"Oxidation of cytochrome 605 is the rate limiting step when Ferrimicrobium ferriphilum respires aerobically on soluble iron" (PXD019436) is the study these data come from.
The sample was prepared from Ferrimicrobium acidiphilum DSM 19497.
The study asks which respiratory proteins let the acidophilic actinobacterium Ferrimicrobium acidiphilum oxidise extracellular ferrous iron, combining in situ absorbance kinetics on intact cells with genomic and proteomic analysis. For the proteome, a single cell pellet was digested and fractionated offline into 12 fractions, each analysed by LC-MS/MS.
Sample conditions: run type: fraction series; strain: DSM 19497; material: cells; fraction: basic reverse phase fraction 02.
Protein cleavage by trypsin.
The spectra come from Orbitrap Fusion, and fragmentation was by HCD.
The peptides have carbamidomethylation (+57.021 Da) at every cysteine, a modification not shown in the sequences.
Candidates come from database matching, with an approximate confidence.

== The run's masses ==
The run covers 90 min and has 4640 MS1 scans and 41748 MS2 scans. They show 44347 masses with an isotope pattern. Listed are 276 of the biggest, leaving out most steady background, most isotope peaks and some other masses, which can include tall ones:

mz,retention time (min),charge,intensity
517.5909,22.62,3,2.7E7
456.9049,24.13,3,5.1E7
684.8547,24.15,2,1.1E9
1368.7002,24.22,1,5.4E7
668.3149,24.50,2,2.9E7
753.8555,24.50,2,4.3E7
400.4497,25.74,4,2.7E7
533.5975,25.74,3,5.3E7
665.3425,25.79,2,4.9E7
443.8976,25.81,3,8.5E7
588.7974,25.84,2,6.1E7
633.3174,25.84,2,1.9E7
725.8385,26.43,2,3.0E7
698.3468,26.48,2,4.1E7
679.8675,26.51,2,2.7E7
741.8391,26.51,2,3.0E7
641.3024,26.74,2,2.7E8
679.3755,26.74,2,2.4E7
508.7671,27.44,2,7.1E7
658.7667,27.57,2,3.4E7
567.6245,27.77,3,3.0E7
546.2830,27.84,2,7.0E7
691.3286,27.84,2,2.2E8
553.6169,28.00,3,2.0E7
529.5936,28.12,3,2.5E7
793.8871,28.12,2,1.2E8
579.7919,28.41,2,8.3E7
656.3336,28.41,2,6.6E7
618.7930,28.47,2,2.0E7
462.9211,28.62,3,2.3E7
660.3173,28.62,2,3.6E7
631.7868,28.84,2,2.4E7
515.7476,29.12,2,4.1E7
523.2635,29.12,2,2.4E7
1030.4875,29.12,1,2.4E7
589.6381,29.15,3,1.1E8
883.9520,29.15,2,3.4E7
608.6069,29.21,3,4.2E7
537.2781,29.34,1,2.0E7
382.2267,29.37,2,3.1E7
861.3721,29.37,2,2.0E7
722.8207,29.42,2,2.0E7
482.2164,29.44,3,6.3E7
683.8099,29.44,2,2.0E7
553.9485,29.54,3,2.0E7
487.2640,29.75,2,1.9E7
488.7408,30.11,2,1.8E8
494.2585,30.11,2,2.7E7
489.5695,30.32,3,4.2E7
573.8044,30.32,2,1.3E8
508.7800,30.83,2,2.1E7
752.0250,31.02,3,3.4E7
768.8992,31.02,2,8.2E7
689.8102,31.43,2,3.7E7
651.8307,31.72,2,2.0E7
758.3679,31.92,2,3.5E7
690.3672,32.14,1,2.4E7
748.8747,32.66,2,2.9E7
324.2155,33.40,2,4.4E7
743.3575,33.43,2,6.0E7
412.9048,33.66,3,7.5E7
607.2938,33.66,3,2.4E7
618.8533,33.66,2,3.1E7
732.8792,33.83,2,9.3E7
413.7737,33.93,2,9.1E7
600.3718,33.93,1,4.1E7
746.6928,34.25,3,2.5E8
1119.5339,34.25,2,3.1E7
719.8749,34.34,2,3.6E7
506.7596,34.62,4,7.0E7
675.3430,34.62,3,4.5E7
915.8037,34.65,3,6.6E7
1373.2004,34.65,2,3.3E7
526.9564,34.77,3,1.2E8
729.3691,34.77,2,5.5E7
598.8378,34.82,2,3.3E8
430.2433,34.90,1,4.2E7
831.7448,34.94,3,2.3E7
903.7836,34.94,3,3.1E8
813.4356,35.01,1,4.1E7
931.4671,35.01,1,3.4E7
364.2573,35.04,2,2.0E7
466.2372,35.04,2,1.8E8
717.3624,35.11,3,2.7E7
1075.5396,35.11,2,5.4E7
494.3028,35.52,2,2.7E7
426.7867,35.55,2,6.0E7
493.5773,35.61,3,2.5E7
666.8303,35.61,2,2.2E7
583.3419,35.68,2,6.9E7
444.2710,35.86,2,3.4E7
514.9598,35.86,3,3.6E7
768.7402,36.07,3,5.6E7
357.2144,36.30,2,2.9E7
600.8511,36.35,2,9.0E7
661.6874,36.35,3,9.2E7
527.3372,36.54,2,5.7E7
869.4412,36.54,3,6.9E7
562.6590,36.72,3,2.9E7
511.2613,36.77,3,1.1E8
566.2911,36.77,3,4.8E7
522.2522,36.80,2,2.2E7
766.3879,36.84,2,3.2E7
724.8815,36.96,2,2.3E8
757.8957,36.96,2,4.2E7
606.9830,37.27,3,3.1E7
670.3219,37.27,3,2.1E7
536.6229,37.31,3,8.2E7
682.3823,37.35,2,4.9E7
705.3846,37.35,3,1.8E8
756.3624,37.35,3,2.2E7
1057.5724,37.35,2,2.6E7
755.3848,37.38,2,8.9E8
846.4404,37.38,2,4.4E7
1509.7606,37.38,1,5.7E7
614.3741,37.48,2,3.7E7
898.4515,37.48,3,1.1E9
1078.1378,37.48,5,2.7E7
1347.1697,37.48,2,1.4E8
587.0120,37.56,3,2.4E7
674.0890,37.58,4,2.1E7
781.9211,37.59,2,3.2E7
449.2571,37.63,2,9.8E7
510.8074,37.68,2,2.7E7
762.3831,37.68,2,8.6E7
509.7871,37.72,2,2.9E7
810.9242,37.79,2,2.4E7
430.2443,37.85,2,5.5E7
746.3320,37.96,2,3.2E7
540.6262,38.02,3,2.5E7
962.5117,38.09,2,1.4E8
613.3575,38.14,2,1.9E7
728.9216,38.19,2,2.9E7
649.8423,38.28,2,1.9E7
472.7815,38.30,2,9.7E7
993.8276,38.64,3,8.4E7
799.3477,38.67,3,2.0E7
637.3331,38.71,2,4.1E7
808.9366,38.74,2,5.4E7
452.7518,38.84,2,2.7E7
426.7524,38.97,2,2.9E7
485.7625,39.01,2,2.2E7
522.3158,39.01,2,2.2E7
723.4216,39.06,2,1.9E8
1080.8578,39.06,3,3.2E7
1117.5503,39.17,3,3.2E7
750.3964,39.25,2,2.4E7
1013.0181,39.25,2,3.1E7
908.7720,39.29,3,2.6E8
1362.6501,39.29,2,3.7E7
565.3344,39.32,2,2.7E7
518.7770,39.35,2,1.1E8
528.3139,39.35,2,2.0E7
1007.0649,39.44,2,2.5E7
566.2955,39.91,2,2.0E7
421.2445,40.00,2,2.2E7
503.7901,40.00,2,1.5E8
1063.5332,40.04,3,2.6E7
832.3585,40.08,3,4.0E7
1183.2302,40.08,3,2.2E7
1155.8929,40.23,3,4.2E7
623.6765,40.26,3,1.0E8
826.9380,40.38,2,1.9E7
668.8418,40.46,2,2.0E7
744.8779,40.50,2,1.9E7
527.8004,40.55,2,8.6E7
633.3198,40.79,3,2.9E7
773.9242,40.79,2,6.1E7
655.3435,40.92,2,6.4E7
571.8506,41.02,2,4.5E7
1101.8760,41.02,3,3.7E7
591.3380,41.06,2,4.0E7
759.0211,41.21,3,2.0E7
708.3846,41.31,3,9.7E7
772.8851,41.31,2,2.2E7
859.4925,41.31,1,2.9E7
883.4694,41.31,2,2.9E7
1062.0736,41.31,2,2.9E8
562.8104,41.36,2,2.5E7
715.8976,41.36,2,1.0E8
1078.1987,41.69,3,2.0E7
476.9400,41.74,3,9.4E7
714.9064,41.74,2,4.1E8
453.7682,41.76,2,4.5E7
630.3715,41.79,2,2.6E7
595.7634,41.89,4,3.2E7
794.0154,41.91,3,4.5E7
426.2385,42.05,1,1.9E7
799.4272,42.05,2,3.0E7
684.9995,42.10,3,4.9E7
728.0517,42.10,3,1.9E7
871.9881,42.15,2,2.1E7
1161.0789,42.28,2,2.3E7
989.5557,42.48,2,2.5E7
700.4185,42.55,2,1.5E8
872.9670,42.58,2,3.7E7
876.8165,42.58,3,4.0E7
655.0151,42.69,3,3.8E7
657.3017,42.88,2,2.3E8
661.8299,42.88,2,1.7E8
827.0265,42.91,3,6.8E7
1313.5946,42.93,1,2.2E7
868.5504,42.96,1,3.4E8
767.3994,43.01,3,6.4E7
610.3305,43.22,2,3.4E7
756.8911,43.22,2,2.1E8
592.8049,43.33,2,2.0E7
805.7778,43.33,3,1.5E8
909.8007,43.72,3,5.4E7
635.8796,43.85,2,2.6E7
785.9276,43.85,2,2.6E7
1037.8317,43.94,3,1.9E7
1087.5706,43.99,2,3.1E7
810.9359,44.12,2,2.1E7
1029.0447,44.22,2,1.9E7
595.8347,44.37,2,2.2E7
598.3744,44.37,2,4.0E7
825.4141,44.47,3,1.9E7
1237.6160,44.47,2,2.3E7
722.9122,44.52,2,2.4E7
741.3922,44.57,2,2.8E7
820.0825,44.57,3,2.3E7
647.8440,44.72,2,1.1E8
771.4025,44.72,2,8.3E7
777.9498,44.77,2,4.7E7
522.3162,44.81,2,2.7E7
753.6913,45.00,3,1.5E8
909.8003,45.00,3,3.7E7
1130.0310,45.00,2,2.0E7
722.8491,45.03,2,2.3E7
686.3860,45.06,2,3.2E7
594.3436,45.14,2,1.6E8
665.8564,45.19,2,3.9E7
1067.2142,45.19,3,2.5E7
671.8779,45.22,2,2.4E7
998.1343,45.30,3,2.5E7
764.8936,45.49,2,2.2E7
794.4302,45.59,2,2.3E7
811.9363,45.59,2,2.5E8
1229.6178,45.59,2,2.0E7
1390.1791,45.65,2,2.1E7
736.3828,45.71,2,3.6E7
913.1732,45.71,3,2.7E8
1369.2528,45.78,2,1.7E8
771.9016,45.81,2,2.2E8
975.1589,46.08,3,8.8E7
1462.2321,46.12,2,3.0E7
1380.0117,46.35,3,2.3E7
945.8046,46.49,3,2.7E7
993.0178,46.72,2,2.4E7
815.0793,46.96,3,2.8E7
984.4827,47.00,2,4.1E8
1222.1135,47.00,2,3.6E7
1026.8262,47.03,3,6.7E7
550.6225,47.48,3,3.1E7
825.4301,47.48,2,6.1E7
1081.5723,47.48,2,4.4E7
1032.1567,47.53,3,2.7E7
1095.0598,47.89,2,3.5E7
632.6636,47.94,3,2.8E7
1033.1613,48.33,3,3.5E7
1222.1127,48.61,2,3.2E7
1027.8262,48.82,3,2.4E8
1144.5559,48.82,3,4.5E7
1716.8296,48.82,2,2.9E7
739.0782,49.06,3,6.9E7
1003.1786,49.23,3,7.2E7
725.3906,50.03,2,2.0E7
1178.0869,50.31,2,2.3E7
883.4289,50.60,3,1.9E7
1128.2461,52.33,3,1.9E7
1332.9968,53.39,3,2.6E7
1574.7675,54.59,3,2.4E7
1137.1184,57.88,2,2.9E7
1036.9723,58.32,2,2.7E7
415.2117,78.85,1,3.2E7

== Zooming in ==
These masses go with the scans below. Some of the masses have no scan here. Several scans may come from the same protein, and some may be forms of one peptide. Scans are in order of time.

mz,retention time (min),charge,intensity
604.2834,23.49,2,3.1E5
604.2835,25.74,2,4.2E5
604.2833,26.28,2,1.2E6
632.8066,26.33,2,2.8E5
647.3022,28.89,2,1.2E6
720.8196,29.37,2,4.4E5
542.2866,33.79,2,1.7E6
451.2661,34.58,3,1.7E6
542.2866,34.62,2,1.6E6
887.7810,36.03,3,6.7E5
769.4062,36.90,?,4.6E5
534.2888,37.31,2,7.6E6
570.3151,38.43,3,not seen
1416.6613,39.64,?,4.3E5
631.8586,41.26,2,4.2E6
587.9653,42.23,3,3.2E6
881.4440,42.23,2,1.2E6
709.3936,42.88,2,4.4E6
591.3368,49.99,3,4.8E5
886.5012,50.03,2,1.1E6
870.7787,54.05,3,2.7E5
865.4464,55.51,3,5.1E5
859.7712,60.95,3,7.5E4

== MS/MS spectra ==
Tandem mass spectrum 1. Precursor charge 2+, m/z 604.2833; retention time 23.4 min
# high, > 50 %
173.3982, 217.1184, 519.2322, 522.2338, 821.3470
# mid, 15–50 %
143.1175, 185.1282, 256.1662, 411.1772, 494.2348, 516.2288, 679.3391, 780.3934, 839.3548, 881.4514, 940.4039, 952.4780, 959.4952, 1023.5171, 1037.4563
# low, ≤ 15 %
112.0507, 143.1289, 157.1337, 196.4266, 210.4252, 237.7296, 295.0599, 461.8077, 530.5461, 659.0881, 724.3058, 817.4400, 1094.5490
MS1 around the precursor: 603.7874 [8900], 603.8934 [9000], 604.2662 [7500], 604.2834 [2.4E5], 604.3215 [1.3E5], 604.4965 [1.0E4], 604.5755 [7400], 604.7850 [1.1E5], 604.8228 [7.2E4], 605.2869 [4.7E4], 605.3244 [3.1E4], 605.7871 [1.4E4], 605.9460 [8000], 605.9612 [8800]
Likeliest peptide: GIPTDAHPSDPT (strong)
From: DNA topoisomerase (ATP-hydrolyzing) (gyrBR, A0A0D8FW09)
Marked peaks: {"217.1184": "y2", "516.2288": "y5", "839.3548": "y8", "940.4039": "y9", "1037.4563": "y10", "519.2322": "y10^2", "821.3470": "y8-H2O", "411.1772": "y8-H2O^2", "143.1175": "a2", "522.2338": "internal PTDAH"}

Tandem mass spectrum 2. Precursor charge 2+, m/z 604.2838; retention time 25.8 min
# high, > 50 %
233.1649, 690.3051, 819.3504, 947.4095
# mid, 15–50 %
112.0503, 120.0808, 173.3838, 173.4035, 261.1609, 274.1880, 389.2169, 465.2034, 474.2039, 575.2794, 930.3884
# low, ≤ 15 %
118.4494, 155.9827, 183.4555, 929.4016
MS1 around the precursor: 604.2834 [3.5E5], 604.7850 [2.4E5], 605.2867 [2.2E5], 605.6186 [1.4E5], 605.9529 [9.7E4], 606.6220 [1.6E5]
Likeliest peptide: FIQEN(deam)ADDVR (very strong)
From: DNA topoisomerase (ATP-hydrolyzing) (gyrBR, A0A0D8FW09)
Marked peaks: {"274.1880": "y2", "575.2794": "y5", "690.3051": "y6", "947.4095": "y8", "474.2039": "y8^2", "261.1609": "b2", "389.2169": "b3", "819.3504": "b7", "929.4016": "y8-H2O", "930.3884": "y8-NH3", "465.2034": "y8-H2O^2", "233.1649": "a2", "120.0808": "imm F"}

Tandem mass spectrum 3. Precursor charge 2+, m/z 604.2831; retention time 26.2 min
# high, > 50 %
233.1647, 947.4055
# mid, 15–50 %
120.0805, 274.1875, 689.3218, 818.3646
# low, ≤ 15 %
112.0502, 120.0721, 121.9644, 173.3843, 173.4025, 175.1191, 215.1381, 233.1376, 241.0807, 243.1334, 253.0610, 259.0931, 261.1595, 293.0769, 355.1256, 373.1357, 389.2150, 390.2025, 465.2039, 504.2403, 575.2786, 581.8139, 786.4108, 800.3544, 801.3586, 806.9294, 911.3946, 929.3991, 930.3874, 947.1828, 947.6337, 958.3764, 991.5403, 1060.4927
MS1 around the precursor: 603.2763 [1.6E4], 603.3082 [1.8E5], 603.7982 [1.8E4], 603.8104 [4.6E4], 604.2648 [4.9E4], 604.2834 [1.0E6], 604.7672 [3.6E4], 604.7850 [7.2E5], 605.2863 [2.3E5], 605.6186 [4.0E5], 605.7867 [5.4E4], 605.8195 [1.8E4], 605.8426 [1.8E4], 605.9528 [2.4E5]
The same precursor as scan 2 and at about the same time. A modification may sit on another residue here, which would move the fragments between the two sites. Shared peaks include that scan's b2, y2, y5 and y8.
Likeliest peptide: FIQ(deam)ENADDVR (very strong)
From: DNA topoisomerase (ATP-hydrolyzing) (gyrBR, A0A0D8FW09)
Marked peaks: {"175.1191": "y1", "274.1875": "y2", "389.2150": "y3", "504.2403": "y4", "575.2786": "y5", "689.3218": "y6", "818.3646": "y7", "947.4055": "y8", "1060.4927": "y9", "261.1595": "b2", "390.2025": "b3", "800.3544": "y7-H2O", "929.3991": "y8-H2O", "930.3874": "y8-NH3", "465.2039": "y8-H2O^2", "233.1647": "a2", "215.1381": "internal IQ(deam)-CO", "241.0807": "internal Q(deam)E-H2O", "243.1334": "internal IQ(deam)", "259.0931": "internal Q(deam)E", "355.1256": "internal Q(deam)EN-H2O", "373.1357": "internal Q(deam)EN", "120.0805": "imm F"}

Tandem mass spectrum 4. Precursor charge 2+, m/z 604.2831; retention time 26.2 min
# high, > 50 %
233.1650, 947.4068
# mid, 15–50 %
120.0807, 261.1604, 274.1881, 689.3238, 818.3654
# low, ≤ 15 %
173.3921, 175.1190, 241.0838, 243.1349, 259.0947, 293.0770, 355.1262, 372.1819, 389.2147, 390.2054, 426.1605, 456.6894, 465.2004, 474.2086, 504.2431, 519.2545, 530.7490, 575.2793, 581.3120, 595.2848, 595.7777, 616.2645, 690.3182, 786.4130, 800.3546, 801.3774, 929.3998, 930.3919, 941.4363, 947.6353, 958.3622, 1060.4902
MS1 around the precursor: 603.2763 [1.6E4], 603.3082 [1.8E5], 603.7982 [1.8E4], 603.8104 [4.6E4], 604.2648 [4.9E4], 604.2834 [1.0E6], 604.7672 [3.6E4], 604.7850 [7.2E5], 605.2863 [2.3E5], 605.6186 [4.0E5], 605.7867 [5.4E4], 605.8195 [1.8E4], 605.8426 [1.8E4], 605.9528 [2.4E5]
The same precursor as scan 3 and at about the same time. Shared peaks include scan 3's y2, y3, y4, y5, y6, y7, y8 and y9.
Likeliest peptide: FIQ(deam)ENADDVR (very strong)
From: DNA topoisomerase (ATP-hydrolyzing) (gyrBR, A0A0D8FW09)
Marked peaks: {"175.1190": "y1", "274.1881": "y2", "389.2147": "y3", "504.2431": "y4", "575.2793": "y5", "689.3238": "y6", "818.3654": "y7", "947.4068": "y8", "474.2086": "y8^2", "1060.4902": "y9", "530.7490": "y9^2", "261.1604": "b2", "390.2054": "b3", "800.3546": "y7-H2O", "929.3998": "y8-H2O", "465.2004": "y8-H2O^2", "616.2645": "b5-NH3", "233.1650": "a2", "595.2848": "parent-H2O^2", "595.7777": "parent-NH3^2", "241.0838": "internal Q(deam)E-H2O", "243.1349": "internal IQ(deam)", "259.0947": "internal Q(deam)E", "120.0807": "imm F"}

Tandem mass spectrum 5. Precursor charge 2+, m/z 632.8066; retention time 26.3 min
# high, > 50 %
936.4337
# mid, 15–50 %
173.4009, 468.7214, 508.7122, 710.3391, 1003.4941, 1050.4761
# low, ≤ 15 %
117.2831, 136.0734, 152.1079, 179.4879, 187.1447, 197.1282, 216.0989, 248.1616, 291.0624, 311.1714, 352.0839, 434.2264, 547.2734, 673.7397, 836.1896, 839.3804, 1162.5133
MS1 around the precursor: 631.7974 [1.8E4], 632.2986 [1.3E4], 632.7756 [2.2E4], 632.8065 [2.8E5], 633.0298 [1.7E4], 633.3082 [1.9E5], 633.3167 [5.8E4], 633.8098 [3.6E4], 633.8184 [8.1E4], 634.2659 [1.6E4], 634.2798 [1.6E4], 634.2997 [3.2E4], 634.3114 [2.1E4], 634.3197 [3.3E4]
Likeliest peptide: LTNPQ(deam)FEGQ(deam)TK (very strong)
From: DNA topoisomerase (ATP-hydrolyzing) (gyrBR, A0A0D8FW09)
Marked peaks: {"248.1616": "y2", "434.2264": "y4", "710.3391": "y6", "839.3804": "y7", "936.4337": "y8", "468.7214": "y8^2", "1050.4761": "y9", "197.1282": "b2-H2O", "311.1714": "b3-H2O", "187.1447": "a2", "216.0989": "internal TN"}

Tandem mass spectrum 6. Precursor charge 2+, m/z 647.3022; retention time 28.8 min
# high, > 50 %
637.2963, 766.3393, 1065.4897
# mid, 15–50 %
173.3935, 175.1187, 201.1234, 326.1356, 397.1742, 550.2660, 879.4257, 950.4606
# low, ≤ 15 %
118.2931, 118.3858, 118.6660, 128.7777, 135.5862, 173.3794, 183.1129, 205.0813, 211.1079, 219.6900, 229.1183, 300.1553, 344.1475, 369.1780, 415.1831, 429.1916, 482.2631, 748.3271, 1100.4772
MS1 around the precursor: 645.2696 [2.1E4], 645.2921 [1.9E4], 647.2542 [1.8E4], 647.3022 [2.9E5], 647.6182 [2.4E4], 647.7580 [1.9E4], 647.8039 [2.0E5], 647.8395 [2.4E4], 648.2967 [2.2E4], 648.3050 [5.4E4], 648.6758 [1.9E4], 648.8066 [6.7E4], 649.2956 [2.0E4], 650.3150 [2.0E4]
Likeliest peptide: EVDAIESPYDR (very strong)
From: Transcription termination/antitermination protein NusG (nusG, A0A0D8FWQ0)
Marked peaks: {"175.1187": "y1", "550.2660": "y4", "637.2963": "y5", "766.3393": "y6", "879.4257": "y7", "950.4606": "y8", "1065.4897": "y9", "229.1183": "b2", "344.1475": "b3", "415.1831": "b4", "748.3271": "y6-H2O", "211.1079": "b2-H2O", "326.1356": "b3-H2O", "397.1742": "b4-H2O", "201.1234": "a2", "300.1553": "internal DAI"}

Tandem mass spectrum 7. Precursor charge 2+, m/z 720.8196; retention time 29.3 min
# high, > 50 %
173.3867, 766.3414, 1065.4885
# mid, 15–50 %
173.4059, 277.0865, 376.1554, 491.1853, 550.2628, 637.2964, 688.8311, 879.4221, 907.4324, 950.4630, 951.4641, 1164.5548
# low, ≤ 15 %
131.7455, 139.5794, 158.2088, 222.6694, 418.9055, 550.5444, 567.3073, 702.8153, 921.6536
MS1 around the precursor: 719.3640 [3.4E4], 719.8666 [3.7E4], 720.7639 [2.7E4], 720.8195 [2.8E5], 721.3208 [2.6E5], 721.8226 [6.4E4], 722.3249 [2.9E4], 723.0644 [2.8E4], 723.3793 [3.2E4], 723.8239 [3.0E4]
Compared with scan 6, the neutral mass is about 147.03 Da heavier. Shared peaks include scan 6's y4, y5, y6, y7, y8 and y9. Shifted by that mass: scan 6's b2 to 376.1554 (b3 here), b3 to 491.1853 (b4 here).
Likeliest peptide: M(ox)EVDAIESPYDR (very strong)
From: Transcription termination/antitermination protein NusG (nusG, A0A0D8FWQ0)
Marked peaks: {"550.2628": "y4", "637.2964": "y5", "766.3414": "y6", "879.4221": "y7", "950.4630": "y8", "1065.4885": "y9", "1164.5548": "y10", "277.0865": "b2", "376.1554": "b3", "491.1853": "b4", "951.4641": "y8+i"}

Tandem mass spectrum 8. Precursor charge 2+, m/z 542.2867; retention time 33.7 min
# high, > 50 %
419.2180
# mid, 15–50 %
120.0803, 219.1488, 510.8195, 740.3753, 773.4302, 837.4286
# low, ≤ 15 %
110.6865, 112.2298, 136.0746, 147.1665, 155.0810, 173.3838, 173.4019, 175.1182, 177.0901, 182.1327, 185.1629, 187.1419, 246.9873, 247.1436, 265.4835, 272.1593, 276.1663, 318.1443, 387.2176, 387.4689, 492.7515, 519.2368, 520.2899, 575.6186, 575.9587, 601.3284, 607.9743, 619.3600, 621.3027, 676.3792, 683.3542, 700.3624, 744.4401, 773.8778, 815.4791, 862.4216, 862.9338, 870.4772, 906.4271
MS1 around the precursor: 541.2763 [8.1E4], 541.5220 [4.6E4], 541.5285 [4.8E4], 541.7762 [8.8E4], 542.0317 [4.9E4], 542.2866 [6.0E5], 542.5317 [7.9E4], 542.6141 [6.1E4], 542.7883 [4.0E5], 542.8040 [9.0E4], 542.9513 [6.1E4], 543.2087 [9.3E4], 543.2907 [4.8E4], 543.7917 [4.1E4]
Likeliest peptide: VFPGYVM(ox)VR (very strong)
From: Transcription termination/antitermination protein NusG (nusG, A0A0D8FWQ0)
Marked peaks: {"175.1182": "y1", "520.2899": "y4", "683.3542": "y5", "740.3753": "y6", "837.4286": "y7", "419.2180": "y7^2", "492.7515": "y8^2", "247.1436": "b2", "619.3600": "y5-CH4SO", "676.3792": "y6-CH4SO", "773.4302": "y7-CH4SO", "387.2176": "y7-CH4SO^2", "219.1488": "a2", "155.0810": "internal PG", "318.1443": "internal PGY", "120.0803": "imm F", "136.0746": "imm Y"}

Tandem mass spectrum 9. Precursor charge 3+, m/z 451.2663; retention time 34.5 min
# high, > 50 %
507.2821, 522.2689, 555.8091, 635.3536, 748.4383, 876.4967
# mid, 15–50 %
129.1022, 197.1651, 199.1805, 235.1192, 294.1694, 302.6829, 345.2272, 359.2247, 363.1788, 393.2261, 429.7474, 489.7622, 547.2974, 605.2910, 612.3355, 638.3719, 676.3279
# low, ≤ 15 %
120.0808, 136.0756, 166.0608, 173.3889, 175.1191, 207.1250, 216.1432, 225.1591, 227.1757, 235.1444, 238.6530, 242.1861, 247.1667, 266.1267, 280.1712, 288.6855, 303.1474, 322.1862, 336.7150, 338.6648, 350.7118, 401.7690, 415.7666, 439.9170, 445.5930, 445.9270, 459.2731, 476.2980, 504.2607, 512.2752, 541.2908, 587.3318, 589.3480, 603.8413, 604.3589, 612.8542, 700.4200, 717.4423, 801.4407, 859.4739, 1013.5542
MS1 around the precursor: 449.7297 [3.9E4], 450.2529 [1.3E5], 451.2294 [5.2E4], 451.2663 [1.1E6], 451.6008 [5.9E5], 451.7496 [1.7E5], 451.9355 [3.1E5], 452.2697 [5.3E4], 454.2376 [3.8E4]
Likeliest peptide: KLPHQLIEAFR (very strong)
From: GTPase HflX (hflX, A0A0D8FWB6)
Marked peaks: {"175.1191": "y1", "322.1862": "y2", "393.2261": "y3", "522.2689": "y4", "635.3536": "y5", "748.4383": "y6", "876.4967": "y7", "1013.5542": "y8", "507.2821": "y8^2", "555.8091": "y9^2", "242.1861": "b2", "476.2980": "b4", "238.6530": "b4^2", "604.3589": "b5", "302.6829": "b5^2", "717.4423": "b6", "359.2247": "b6^2", "415.7666": "b7^2", "589.3480": "b10^2", "504.2607": "y4-H2O", "859.4739": "y7-NH3", "429.7474": "y7-H2O^2", "547.2974": "y9-NH3^2", "603.8413": "y10-NH3^2", "225.1591": "b2-NH3", "459.2731": "b4-NH3", "587.3318": "b5-NH3", "294.1694": "b5-NH3^2", "700.4200": "b6-NH3", "350.7118": "b6-NH3^2", "445.5930": "parent-NH3^3", "199.1805": "internal LI-CO", "207.1250": "internal PH-CO", "227.1757": "internal LI", "235.1192": "internal PH", "266.1267": "internal HQ", "363.1788": "internal PHQ", "120.0808": "imm F", "445.9270": "parent-NH3^3+i"}

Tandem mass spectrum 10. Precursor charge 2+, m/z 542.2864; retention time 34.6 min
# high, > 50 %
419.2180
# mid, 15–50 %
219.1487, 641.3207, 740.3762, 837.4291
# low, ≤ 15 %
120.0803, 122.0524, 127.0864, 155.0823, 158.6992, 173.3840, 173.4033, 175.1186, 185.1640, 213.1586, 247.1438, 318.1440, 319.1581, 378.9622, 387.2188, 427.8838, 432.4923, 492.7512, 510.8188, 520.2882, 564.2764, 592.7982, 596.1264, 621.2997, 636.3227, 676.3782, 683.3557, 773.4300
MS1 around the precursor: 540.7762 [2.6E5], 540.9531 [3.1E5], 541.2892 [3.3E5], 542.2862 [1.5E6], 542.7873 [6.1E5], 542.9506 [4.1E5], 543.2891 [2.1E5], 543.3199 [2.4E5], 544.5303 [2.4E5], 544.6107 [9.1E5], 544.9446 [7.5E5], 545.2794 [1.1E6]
The same precursor as scan 8. Shared peaks include scan 8's b2, y1, y4, y5, y6, y7, y7^2 and y8^2.
Likeliest peptide: VFPGYVM(ox)VR (very strong)
From: Transcription termination/antitermination protein NusG (nusG, A0A0D8FWQ0)
Marked peaks: {"175.1186": "y1", "520.2882": "y4", "683.3557": "y5", "740.3762": "y6", "837.4291": "y7", "419.2180": "y7^2", "492.7512": "y8^2", "247.1438": "b2", "564.2764": "b5", "676.3782": "y6-CH4SO", "773.4300": "y7-CH4SO", "387.2188": "y7-CH4SO^2", "219.1487": "a2", "127.0864": "internal PG-CO", "155.0823": "internal PG", "318.1440": "internal PGY", "120.0803": "imm F"}

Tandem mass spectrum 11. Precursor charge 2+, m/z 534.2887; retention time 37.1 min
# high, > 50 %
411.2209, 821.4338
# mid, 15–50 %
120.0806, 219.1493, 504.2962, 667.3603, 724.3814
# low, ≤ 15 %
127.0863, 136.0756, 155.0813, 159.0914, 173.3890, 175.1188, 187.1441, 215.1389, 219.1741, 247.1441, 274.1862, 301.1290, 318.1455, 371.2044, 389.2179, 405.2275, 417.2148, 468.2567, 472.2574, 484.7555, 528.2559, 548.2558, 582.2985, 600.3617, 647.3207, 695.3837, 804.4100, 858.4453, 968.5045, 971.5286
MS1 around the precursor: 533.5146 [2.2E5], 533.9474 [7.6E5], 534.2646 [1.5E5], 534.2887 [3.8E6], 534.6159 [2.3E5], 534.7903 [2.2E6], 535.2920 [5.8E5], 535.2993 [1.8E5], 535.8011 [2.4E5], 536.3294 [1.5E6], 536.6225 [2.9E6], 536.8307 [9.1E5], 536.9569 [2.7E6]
Compared with scan 10, this peptide measures about 16.00 Da lighter. The peaks in common include scan 10's b2 and y1. Moved by the same mass, divided by the ion's charge: that scan's y4 to 504.2962, y5 to 667.3603, y6 to 724.3814, y7 to 821.4338, y7^2 to 411.2209.
Likeliest peptide: VFPGYVMVR (very strong)
From: Transcription termination/antitermination protein NusG (nusG, A0A0D8FWQ0)
Marked peaks: {"175.1188": "y1", "274.1862": "y2", "405.2275": "y3", "504.2962": "y4", "667.3603": "y5", "724.3814": "y6", "821.4338": "y7", "411.2209": "y7^2", "968.5045": "y8", "484.7555": "y8^2", "247.1441": "b2", "804.4100": "y7-NH3", "219.1493": "a2", "127.0863": "internal PG-CO", "155.0813": "internal PG", "318.1455": "internal PGY", "417.2148": "internal PGYV", "548.2558": "internal PGYVM", "647.3207": "internal PGYVMV", "120.0806": "imm F", "136.0756": "imm Y"}

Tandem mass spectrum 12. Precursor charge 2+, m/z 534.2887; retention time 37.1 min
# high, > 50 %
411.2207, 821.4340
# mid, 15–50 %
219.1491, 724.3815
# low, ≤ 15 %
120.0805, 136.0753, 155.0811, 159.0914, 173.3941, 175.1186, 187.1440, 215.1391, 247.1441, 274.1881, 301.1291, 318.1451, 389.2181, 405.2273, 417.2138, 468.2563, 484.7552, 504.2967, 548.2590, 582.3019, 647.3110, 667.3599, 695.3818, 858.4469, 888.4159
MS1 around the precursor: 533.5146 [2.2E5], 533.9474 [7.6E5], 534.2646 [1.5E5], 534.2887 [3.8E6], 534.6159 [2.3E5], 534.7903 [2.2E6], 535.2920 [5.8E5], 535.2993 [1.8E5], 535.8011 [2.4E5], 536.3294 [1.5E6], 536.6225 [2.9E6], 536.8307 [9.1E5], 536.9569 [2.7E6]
The same precursor as scan 11 and at about the same time. Shared peaks include that scan's y2, y3, y4, y5, y6, y7, y7^2 and y8^2.
Likeliest peptide: VFPGYVMVR (very strong)
From: Transcription termination/antitermination protein NusG (nusG, A0A0D8FWQ0)
Marked peaks: {"175.1186": "y1", "274.1881": "y2", "405.2273": "y3", "504.2967": "y4", "667.3599": "y5", "724.3815": "y6", "821.4340": "y7", "411.2207": "y7^2", "484.7552": "y8^2", "247.1441": "b2", "219.1491": "a2", "155.0811": "internal PG", "318.1451": "internal PGY", "417.2138": "internal PGYV", "120.0805": "imm F", "136.0753": "imm Y"}

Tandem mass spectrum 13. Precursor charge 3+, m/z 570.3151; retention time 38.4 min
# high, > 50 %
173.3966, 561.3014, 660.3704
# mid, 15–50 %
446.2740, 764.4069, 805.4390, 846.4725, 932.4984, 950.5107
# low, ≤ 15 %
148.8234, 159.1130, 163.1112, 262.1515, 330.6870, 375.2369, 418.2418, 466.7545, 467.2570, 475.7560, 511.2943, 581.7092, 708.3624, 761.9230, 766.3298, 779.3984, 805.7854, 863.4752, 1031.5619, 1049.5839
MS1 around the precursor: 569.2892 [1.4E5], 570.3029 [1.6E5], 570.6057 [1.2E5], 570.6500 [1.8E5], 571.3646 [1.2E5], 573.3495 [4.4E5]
Likeliest peptide: VSGGLHGVGVSVVN(deam)ALSR (very strong)
From: DNA topoisomerase (ATP-hydrolyzing) (gyrBR, A0A0D8FW09)
Marked peaks: {"262.1515": "y2", "375.2369": "y3", "446.2740": "y4", "561.3014": "y5", "660.3704": "y6", "330.6870": "y6^2", "846.4725": "y8", "761.9230": "y16^2", "805.4390": "y17^2", "764.4069": "b9", "863.4752": "b10", "950.5107": "b11", "475.7560": "b11^2", "1049.5839": "b12", "932.4984": "b11-H2O", "466.7545": "b11-H2O^2", "1031.5619": "b12-H2O", "159.1130": "a2", "467.2570": "b11-H2O^2+i"}

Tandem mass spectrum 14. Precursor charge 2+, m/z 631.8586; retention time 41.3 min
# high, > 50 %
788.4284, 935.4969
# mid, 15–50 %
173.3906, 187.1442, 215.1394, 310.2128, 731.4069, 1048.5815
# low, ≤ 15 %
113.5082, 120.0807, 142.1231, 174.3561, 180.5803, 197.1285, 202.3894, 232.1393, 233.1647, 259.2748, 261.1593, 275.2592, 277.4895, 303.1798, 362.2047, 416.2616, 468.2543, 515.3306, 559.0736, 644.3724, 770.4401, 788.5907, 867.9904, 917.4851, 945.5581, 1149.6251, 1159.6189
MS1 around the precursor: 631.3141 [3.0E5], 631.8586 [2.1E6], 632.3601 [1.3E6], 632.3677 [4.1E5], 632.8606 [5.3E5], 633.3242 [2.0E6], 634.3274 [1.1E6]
Likeliest peptide: ITIFGSQ(deam)VLAGR (very strong)
From: H(+)/Cl(-) exchange transporter ClcA (clcA, A0A0D8FWP2)
Marked peaks: {"232.1393": "y2", "303.1798": "y3", "416.2616": "y4", "515.3306": "y5", "644.3724": "y6", "731.4069": "y7", "788.4284": "y8", "935.4969": "y9", "468.2543": "y9^2", "1048.5815": "y10", "1149.6251": "y11", "215.1394": "b2", "917.4851": "y9-H2O", "197.1285": "b2-H2O", "310.2128": "b3-H2O", "187.1442": "a2", "233.1647": "internal IF-CO", "261.1593": "internal IF", "120.0807": "imm F"}

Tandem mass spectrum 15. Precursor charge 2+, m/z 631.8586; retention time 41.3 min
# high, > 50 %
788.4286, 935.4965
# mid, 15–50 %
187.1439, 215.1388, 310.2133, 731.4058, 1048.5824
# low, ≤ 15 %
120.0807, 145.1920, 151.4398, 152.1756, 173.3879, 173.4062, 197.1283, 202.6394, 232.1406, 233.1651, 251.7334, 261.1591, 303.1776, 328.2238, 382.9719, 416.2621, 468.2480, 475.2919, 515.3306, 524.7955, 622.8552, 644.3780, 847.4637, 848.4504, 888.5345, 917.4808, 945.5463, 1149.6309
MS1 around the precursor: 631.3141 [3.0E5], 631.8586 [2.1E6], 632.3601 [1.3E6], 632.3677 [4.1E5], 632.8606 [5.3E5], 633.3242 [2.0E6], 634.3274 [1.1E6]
Same precursor as scan 14 and at about the same time. The peaks in common include that scan's y5, y6, y7, y8, y9, y9^2, y10 and y11.
Likeliest peptide: ITIFGSQ(deam)VLAGR (very strong)
From: H(+)/Cl(-) exchange transporter ClcA (clcA, A0A0D8FWP2)
Marked peaks: {"232.1406": "y2", "303.1776": "y3", "416.2621": "y4", "515.3306": "y5", "644.3780": "y6", "731.4058": "y7", "788.4286": "y8", "935.4965": "y9", "468.2480": "y9^2", "1048.5824": "y10", "524.7955": "y10^2", "1149.6309": "y11", "215.1388": "b2", "328.2238": "b3", "475.2919": "b4", "847.4637": "b8", "917.4808": "y9-H2O", "197.1283": "b2-H2O", "310.2133": "b3-H2O", "187.1439": "a2", "622.8552": "parent-H2O^2", "233.1651": "internal IF-CO", "261.1591": "internal IF", "120.0807": "imm F"}

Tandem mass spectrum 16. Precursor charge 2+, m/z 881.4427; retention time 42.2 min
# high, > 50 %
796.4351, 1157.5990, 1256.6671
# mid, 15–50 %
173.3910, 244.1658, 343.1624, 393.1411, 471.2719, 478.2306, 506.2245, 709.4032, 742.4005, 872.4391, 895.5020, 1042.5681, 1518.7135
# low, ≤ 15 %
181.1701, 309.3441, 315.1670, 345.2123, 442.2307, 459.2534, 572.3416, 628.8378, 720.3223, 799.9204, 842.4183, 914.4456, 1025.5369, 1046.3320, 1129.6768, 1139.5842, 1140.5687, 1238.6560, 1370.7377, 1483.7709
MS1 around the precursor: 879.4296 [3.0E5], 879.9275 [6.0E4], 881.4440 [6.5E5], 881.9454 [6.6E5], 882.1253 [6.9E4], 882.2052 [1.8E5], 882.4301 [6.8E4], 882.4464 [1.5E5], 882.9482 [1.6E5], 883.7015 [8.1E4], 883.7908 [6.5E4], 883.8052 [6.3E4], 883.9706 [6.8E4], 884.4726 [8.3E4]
Likeliest peptide: YDGGIVDFVSHLNTPK (very strong)
From: DNA topoisomerase (ATP-hydrolyzing) (gyrBR, A0A0D8FW09)
Marked peaks: {"244.1658": "y2", "345.2123": "y3", "459.2534": "y4", "572.3416": "y5", "709.4032": "y6", "796.4351": "y7", "895.5020": "y8", "1042.5681": "y9", "1157.5990": "y10", "1256.6671": "y11", "628.8378": "y11^2", "742.4005": "y14^2", "799.9204": "y15^2", "393.1411": "b4", "506.2245": "b5", "720.3223": "b7", "1518.7135": "b14", "442.2307": "y4-NH3", "1025.5369": "y9-NH3", "1139.5842": "y10-H2O", "1140.5687": "y10-NH3", "1238.6560": "y11-H2O", "478.2306": "a5", "872.4391": "parent-H2O^2", "343.1624": "internal DGGI"}

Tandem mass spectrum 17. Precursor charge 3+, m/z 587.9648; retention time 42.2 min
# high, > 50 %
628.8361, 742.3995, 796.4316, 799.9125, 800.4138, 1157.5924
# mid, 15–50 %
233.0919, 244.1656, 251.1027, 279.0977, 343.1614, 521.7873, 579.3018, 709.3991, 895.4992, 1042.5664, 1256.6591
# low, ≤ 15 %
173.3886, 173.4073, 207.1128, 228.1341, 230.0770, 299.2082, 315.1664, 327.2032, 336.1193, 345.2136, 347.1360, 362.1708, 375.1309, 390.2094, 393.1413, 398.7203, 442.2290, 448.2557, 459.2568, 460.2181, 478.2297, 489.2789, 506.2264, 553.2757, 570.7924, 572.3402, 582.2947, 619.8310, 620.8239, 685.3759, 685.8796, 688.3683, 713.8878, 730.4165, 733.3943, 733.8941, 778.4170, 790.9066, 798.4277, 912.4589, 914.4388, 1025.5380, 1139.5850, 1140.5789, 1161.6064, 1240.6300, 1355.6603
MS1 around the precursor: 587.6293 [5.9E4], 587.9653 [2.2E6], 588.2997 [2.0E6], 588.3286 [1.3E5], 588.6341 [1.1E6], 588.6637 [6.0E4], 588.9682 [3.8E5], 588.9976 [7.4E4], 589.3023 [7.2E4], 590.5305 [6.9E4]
The same neutral mass as scan 16, at another charge and at about the same time. Recurring here: that scan's y7, y8, y9, y10, y11, y11^2, y14^2 and y15^2.
Likeliest peptide: YDGGIVDFVSHLNTPK (very strong)
From: DNA topoisomerase (ATP-hydrolyzing) (gyrBR, A0A0D8FW09)
Marked peaks: {"244.1656": "y2", "345.2136": "y3", "459.2568": "y4", "572.3402": "y5", "709.3991": "y6", "796.4316": "y7", "398.7203": "y7^2", "895.4992": "y8", "448.2557": "y8^2", "1042.5664": "y9", "521.7873": "y9^2", "1157.5924": "y10", "579.3018": "y10^2", "1256.6591": "y11", "628.8361": "y11^2", "685.3759": "y12^2", "713.8878": "y13^2", "742.3995": "y14^2", "799.9125": "y15^2", "279.0977": "b2", "336.1193": "b3", "393.1413": "b4", "506.2264": "b5", "327.2032": "y3-H2O", "442.2290": "y4-NH3", "778.4170": "y7-H2O", "390.2094": "y7-NH3^2", "1025.5380": "y9-NH3", "1139.5850": "y10-H2O", "1140.5789": "y10-NH3", "570.7924": "y10-NH3^2", "619.8310": "y11-H2O^2", "733.3943": "y14-H2O^2", "790.9066": "y15-H2O^2", "375.1309": "b4-H2O", "251.1027": "a2", "478.2297": "a5", "582.2947": "parent-NH3^3", "228.1341": "internal LN", "230.0770": "internal DGG", "343.1614": "internal DGGI", "362.1708": "internal VDF", "685.8796": "y12^2+i", "733.8941": "y14-H2O^2+i", "800.4138": "y15^2+i"}

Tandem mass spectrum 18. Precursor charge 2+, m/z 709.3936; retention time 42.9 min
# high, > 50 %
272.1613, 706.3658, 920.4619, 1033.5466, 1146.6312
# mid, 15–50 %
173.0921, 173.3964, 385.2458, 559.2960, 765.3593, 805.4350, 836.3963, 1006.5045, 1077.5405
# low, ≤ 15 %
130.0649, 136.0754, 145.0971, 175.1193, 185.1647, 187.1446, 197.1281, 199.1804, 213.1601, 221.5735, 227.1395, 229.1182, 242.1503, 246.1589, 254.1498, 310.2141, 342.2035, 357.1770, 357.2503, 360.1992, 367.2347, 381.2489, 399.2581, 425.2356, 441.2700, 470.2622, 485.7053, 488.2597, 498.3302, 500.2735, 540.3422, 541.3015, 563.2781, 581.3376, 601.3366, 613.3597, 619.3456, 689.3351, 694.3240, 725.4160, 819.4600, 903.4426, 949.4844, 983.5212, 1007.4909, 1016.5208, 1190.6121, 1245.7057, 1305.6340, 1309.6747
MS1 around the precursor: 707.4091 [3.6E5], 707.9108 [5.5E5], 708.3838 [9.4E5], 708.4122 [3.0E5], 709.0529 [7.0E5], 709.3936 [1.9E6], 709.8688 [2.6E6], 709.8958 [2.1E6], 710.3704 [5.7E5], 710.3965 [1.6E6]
Likeliest peptide: TAVILDVFAQNAR (very strong)
From: GTPase HflX (hflX, A0A0D8FWB6)
Marked peaks: {"175.1193": "y1", "246.1589": "y2", "360.1992": "y3", "488.2597": "y4", "559.2960": "y5", "706.3658": "y6", "805.4350": "y7", "920.4619": "y8", "1033.5466": "y9", "1146.6312": "y10", "1245.7057": "y11", "173.0921": "b2", "272.1613": "b3", "385.2458": "b4", "498.3302": "b5", "613.3597": "b6", "689.3351": "y6-NH3", "903.4426": "y8-NH3", "1016.5208": "y9-NH3", "254.1498": "b3-H2O", "367.2347": "b4-H2O", "145.0971": "a2", "357.2503": "a4", "185.1647": "internal VI-CO", "213.1601": "internal VI", "229.1182": "internal LD", "342.2035": "internal ILD", "441.2700": "internal VILD"}

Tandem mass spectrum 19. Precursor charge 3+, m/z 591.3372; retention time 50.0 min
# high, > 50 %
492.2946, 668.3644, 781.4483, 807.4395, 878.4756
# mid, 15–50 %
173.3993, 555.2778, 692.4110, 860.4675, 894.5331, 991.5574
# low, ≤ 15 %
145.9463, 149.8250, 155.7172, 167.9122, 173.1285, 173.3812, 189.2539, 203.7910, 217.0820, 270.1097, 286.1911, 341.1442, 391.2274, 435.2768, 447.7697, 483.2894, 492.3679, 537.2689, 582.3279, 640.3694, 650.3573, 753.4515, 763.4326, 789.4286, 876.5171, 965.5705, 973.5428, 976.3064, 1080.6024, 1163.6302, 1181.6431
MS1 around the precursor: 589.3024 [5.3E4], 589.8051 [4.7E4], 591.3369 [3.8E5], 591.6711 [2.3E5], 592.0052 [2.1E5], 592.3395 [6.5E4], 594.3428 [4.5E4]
Likeliest peptide: LPGGETILLADTVGFIR (strong)
From: GTPase HflX (hflX, A0A0D8FWB6)
Marked peaks: {"435.2768": "y3", "492.2946": "y4", "692.4110": "y6", "807.4395": "y7", "878.4756": "y8", "991.5574": "y9", "555.2778": "b6", "668.3644": "b7", "781.4483": "b8", "894.5331": "b9", "965.5705": "b10", "1080.6024": "b11", "1181.6431": "b12", "789.4286": "y7-H2O", "860.4675": "y8-H2O", "973.5428": "y9-H2O", "537.2689": "b6-H2O", "650.3573": "b7-H2O", "763.4326": "b8-H2O", "876.5171": "b9-H2O", "1163.6302": "b12-H2O", "640.3694": "a7", "753.4515": "a8", "217.0820": "internal DT", "341.1442": "internal PGGE"}

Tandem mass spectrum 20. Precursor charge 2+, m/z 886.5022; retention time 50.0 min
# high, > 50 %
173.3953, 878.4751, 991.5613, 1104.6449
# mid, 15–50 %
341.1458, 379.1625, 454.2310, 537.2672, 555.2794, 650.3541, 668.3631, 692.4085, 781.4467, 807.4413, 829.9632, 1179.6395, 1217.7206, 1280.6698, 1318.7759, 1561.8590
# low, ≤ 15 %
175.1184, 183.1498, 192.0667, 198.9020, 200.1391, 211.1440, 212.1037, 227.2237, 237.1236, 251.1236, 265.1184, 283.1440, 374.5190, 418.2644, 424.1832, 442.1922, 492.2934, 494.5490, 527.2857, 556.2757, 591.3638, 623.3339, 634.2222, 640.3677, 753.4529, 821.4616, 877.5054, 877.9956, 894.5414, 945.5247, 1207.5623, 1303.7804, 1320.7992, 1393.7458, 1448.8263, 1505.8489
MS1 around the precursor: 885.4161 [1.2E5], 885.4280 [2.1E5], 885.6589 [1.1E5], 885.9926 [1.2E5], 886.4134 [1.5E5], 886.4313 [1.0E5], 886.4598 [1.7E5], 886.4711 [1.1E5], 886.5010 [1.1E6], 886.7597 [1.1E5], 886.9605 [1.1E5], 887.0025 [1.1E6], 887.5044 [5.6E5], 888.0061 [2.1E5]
Same neutral mass as scan 19, at another charge and at about the same time. The peaks in common include scan 19's b7, b8, b9, y4, y6, y7, y8 and y9.
Likeliest peptide: LPGGETILLADTVGFIR (very strong)
From: GTPase HflX (hflX, A0A0D8FWB6)
Marked peaks: {"175.1184": "y1", "492.2934": "y4", "591.3638": "y5", "692.4085": "y6", "807.4413": "y7", "878.4751": "y8", "991.5613": "y9", "1104.6449": "y10", "1217.7206": "y11", "1318.7759": "y12", "1561.8590": "y15", "829.9632": "y16^2", "211.1440": "b2", "454.2310": "b5", "555.2794": "b6", "668.3631": "b7", "781.4467": "b8", "894.5414": "b9", "537.2672": "b6-H2O", "650.3541": "b7-H2O", "183.1498": "a2", "527.2857": "a6", "640.3677": "a7", "753.4529": "a8", "877.5054": "parent-H2O^2", "877.9956": "parent-NH3^2", "212.1037": "internal PGG", "341.1458": "internal PGGE", "442.1922": "internal PGGET"}
Probable co-eluting peptide: TYNLTSFDDLLATVAK, 2+, precursor 886.46. Ions: b2 265.1184, b3 379.1625, y4 418.2644, y9 945.5247, y12 1280.6698

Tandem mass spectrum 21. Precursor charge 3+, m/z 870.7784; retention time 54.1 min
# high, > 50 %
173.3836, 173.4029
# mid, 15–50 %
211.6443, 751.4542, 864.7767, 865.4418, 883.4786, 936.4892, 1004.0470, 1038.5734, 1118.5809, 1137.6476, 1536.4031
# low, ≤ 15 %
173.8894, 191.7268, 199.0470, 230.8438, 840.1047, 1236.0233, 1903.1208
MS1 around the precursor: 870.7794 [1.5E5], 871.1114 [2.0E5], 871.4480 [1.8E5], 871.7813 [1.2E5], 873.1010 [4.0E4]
Likeliest peptide: QM(ox)VNDQLDELASLVDTAGALVVHR (strong)
From: GTPase HflX (hflX, A0A0D8FWB6)
Marked peaks: {"751.4542": "y7", "1038.5734": "y10", "1137.6476": "y11", "883.4786": "y17^2", "1004.0470": "y19^2", "1118.5809": "y21^2", "864.7767": "parent-H2O^3"}

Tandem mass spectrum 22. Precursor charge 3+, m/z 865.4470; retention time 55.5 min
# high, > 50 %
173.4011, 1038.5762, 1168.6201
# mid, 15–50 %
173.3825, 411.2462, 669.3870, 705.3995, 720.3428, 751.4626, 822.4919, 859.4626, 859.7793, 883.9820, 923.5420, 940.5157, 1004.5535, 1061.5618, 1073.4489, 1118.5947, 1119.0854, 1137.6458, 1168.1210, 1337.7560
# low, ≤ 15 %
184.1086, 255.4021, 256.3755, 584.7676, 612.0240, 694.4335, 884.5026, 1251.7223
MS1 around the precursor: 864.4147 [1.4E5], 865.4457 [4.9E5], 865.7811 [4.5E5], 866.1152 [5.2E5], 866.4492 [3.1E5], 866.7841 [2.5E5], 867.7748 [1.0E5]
Relative to scan 21, this peptide measures about 15.99 Da lighter. The peaks in common include that scan's y7, y10, y11 and y21^2.
Likeliest peptide: QMVNDQLDELASLVDTAGALVVHR (very strong)
From: GTPase HflX (hflX, A0A0D8FWB6)
Marked peaks: {"411.2462": "y3", "694.4335": "y6", "751.4626": "y7", "822.4919": "y8", "923.5420": "y9", "1038.5762": "y10", "1137.6458": "y11", "1337.7560": "y13", "669.3870": "y13^2", "1061.5618": "y20^2", "1118.5947": "y21^2", "1168.1210": "y22^2", "1073.4489": "b9", "859.7793": "parent-NH3^3", "1168.6201": "y22^2+i"}

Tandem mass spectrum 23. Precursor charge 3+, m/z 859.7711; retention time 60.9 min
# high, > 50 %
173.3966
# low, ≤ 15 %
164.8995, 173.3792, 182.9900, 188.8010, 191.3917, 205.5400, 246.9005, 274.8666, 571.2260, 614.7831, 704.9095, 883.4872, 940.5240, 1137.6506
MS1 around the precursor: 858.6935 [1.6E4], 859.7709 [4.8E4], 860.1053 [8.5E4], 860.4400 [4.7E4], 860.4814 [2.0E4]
Likeliest peptide: (pyro)-QMVNDQLDELASLVDTAGALVVHR (weak)
From: GTPase HflX (hflX, A0A0D8FWB6), if the peptide is right
Marked peaks: {"1137.6506": "y11", "704.9095": "y14^2", "883.4872": "y17^2", "571.2260": "b5"}

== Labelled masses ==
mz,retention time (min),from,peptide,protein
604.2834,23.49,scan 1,GIPTDAHPSDPT,gyrBR
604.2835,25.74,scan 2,FIQEN(deam)ADDVR,gyrBR
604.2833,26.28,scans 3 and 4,FIQ(deam)ENADDVR,gyrBR
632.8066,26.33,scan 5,LTNPQ(deam)FEGQ(deam)TK,gyrBR
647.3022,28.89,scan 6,EVDAIESPYDR,nusG
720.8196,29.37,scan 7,M(ox)EVDAIESPYDR,nusG
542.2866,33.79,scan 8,VFPGYVM(ox)VR,nusG
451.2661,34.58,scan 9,KLPHQLIEAFR,hflX
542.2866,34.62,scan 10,VFPGYVM(ox)VR,nusG
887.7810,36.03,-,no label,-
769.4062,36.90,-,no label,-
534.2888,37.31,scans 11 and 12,VFPGYVMVR,nusG
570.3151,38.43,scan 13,VSGGLHGVGVSVVN(deam)ALSR,gyrBR
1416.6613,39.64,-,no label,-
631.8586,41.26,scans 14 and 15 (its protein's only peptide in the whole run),ITIFGSQ(deam)VLAGR,clcA (rests on one peptide)
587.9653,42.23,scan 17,YDGGIVDFVSHLNTPK,gyrBR
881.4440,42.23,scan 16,YDGGIVDFVSHLNTPK,gyrBR
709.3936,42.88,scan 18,TAVILDVFAQNAR,hflX
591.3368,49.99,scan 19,LPGGETILLADTVGFIR,hflX
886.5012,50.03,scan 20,LPGGETILLADTVGFIR,hflX
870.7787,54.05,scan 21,QM(ox)VNDQLDELASLVDTAGALVVHR,hflX
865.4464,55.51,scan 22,QMVNDQLDELASLVDTAGALVVHR,hflX
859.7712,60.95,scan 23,(pyro)-QMVNDQLDELASLVDTAGALVVHR (uncertain),"hflX, if the peptide is right"

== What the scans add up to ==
- Scans 1, 2, 3, 4, 5, 13, 16 and 17: 5 peptides of DNA topoisomerase (ATP-hydrolyzing) (gyrBR, A0A0D8FW09). These scans cover residues 80-91, 115-132, 227-242, 336-346 and 629-638 of its 642 residues.
- Scans 6, 7, 8, 10, 11 and 12: 3 peptides of Transcription termination/antitermination protein NusG (nusG, A0A0D8FWQ0). These scans cover residues 67-78 and 137-145 of its 257 residues.
- Scans 9, 18, 19, 20, 21 and 22: 4 peptides of GTPase HflX (hflX, A0A0D8FWB6). These scans cover residues 25-48, 108-120 and 245-272 of its 429 residues. Scan 23 may belong here too.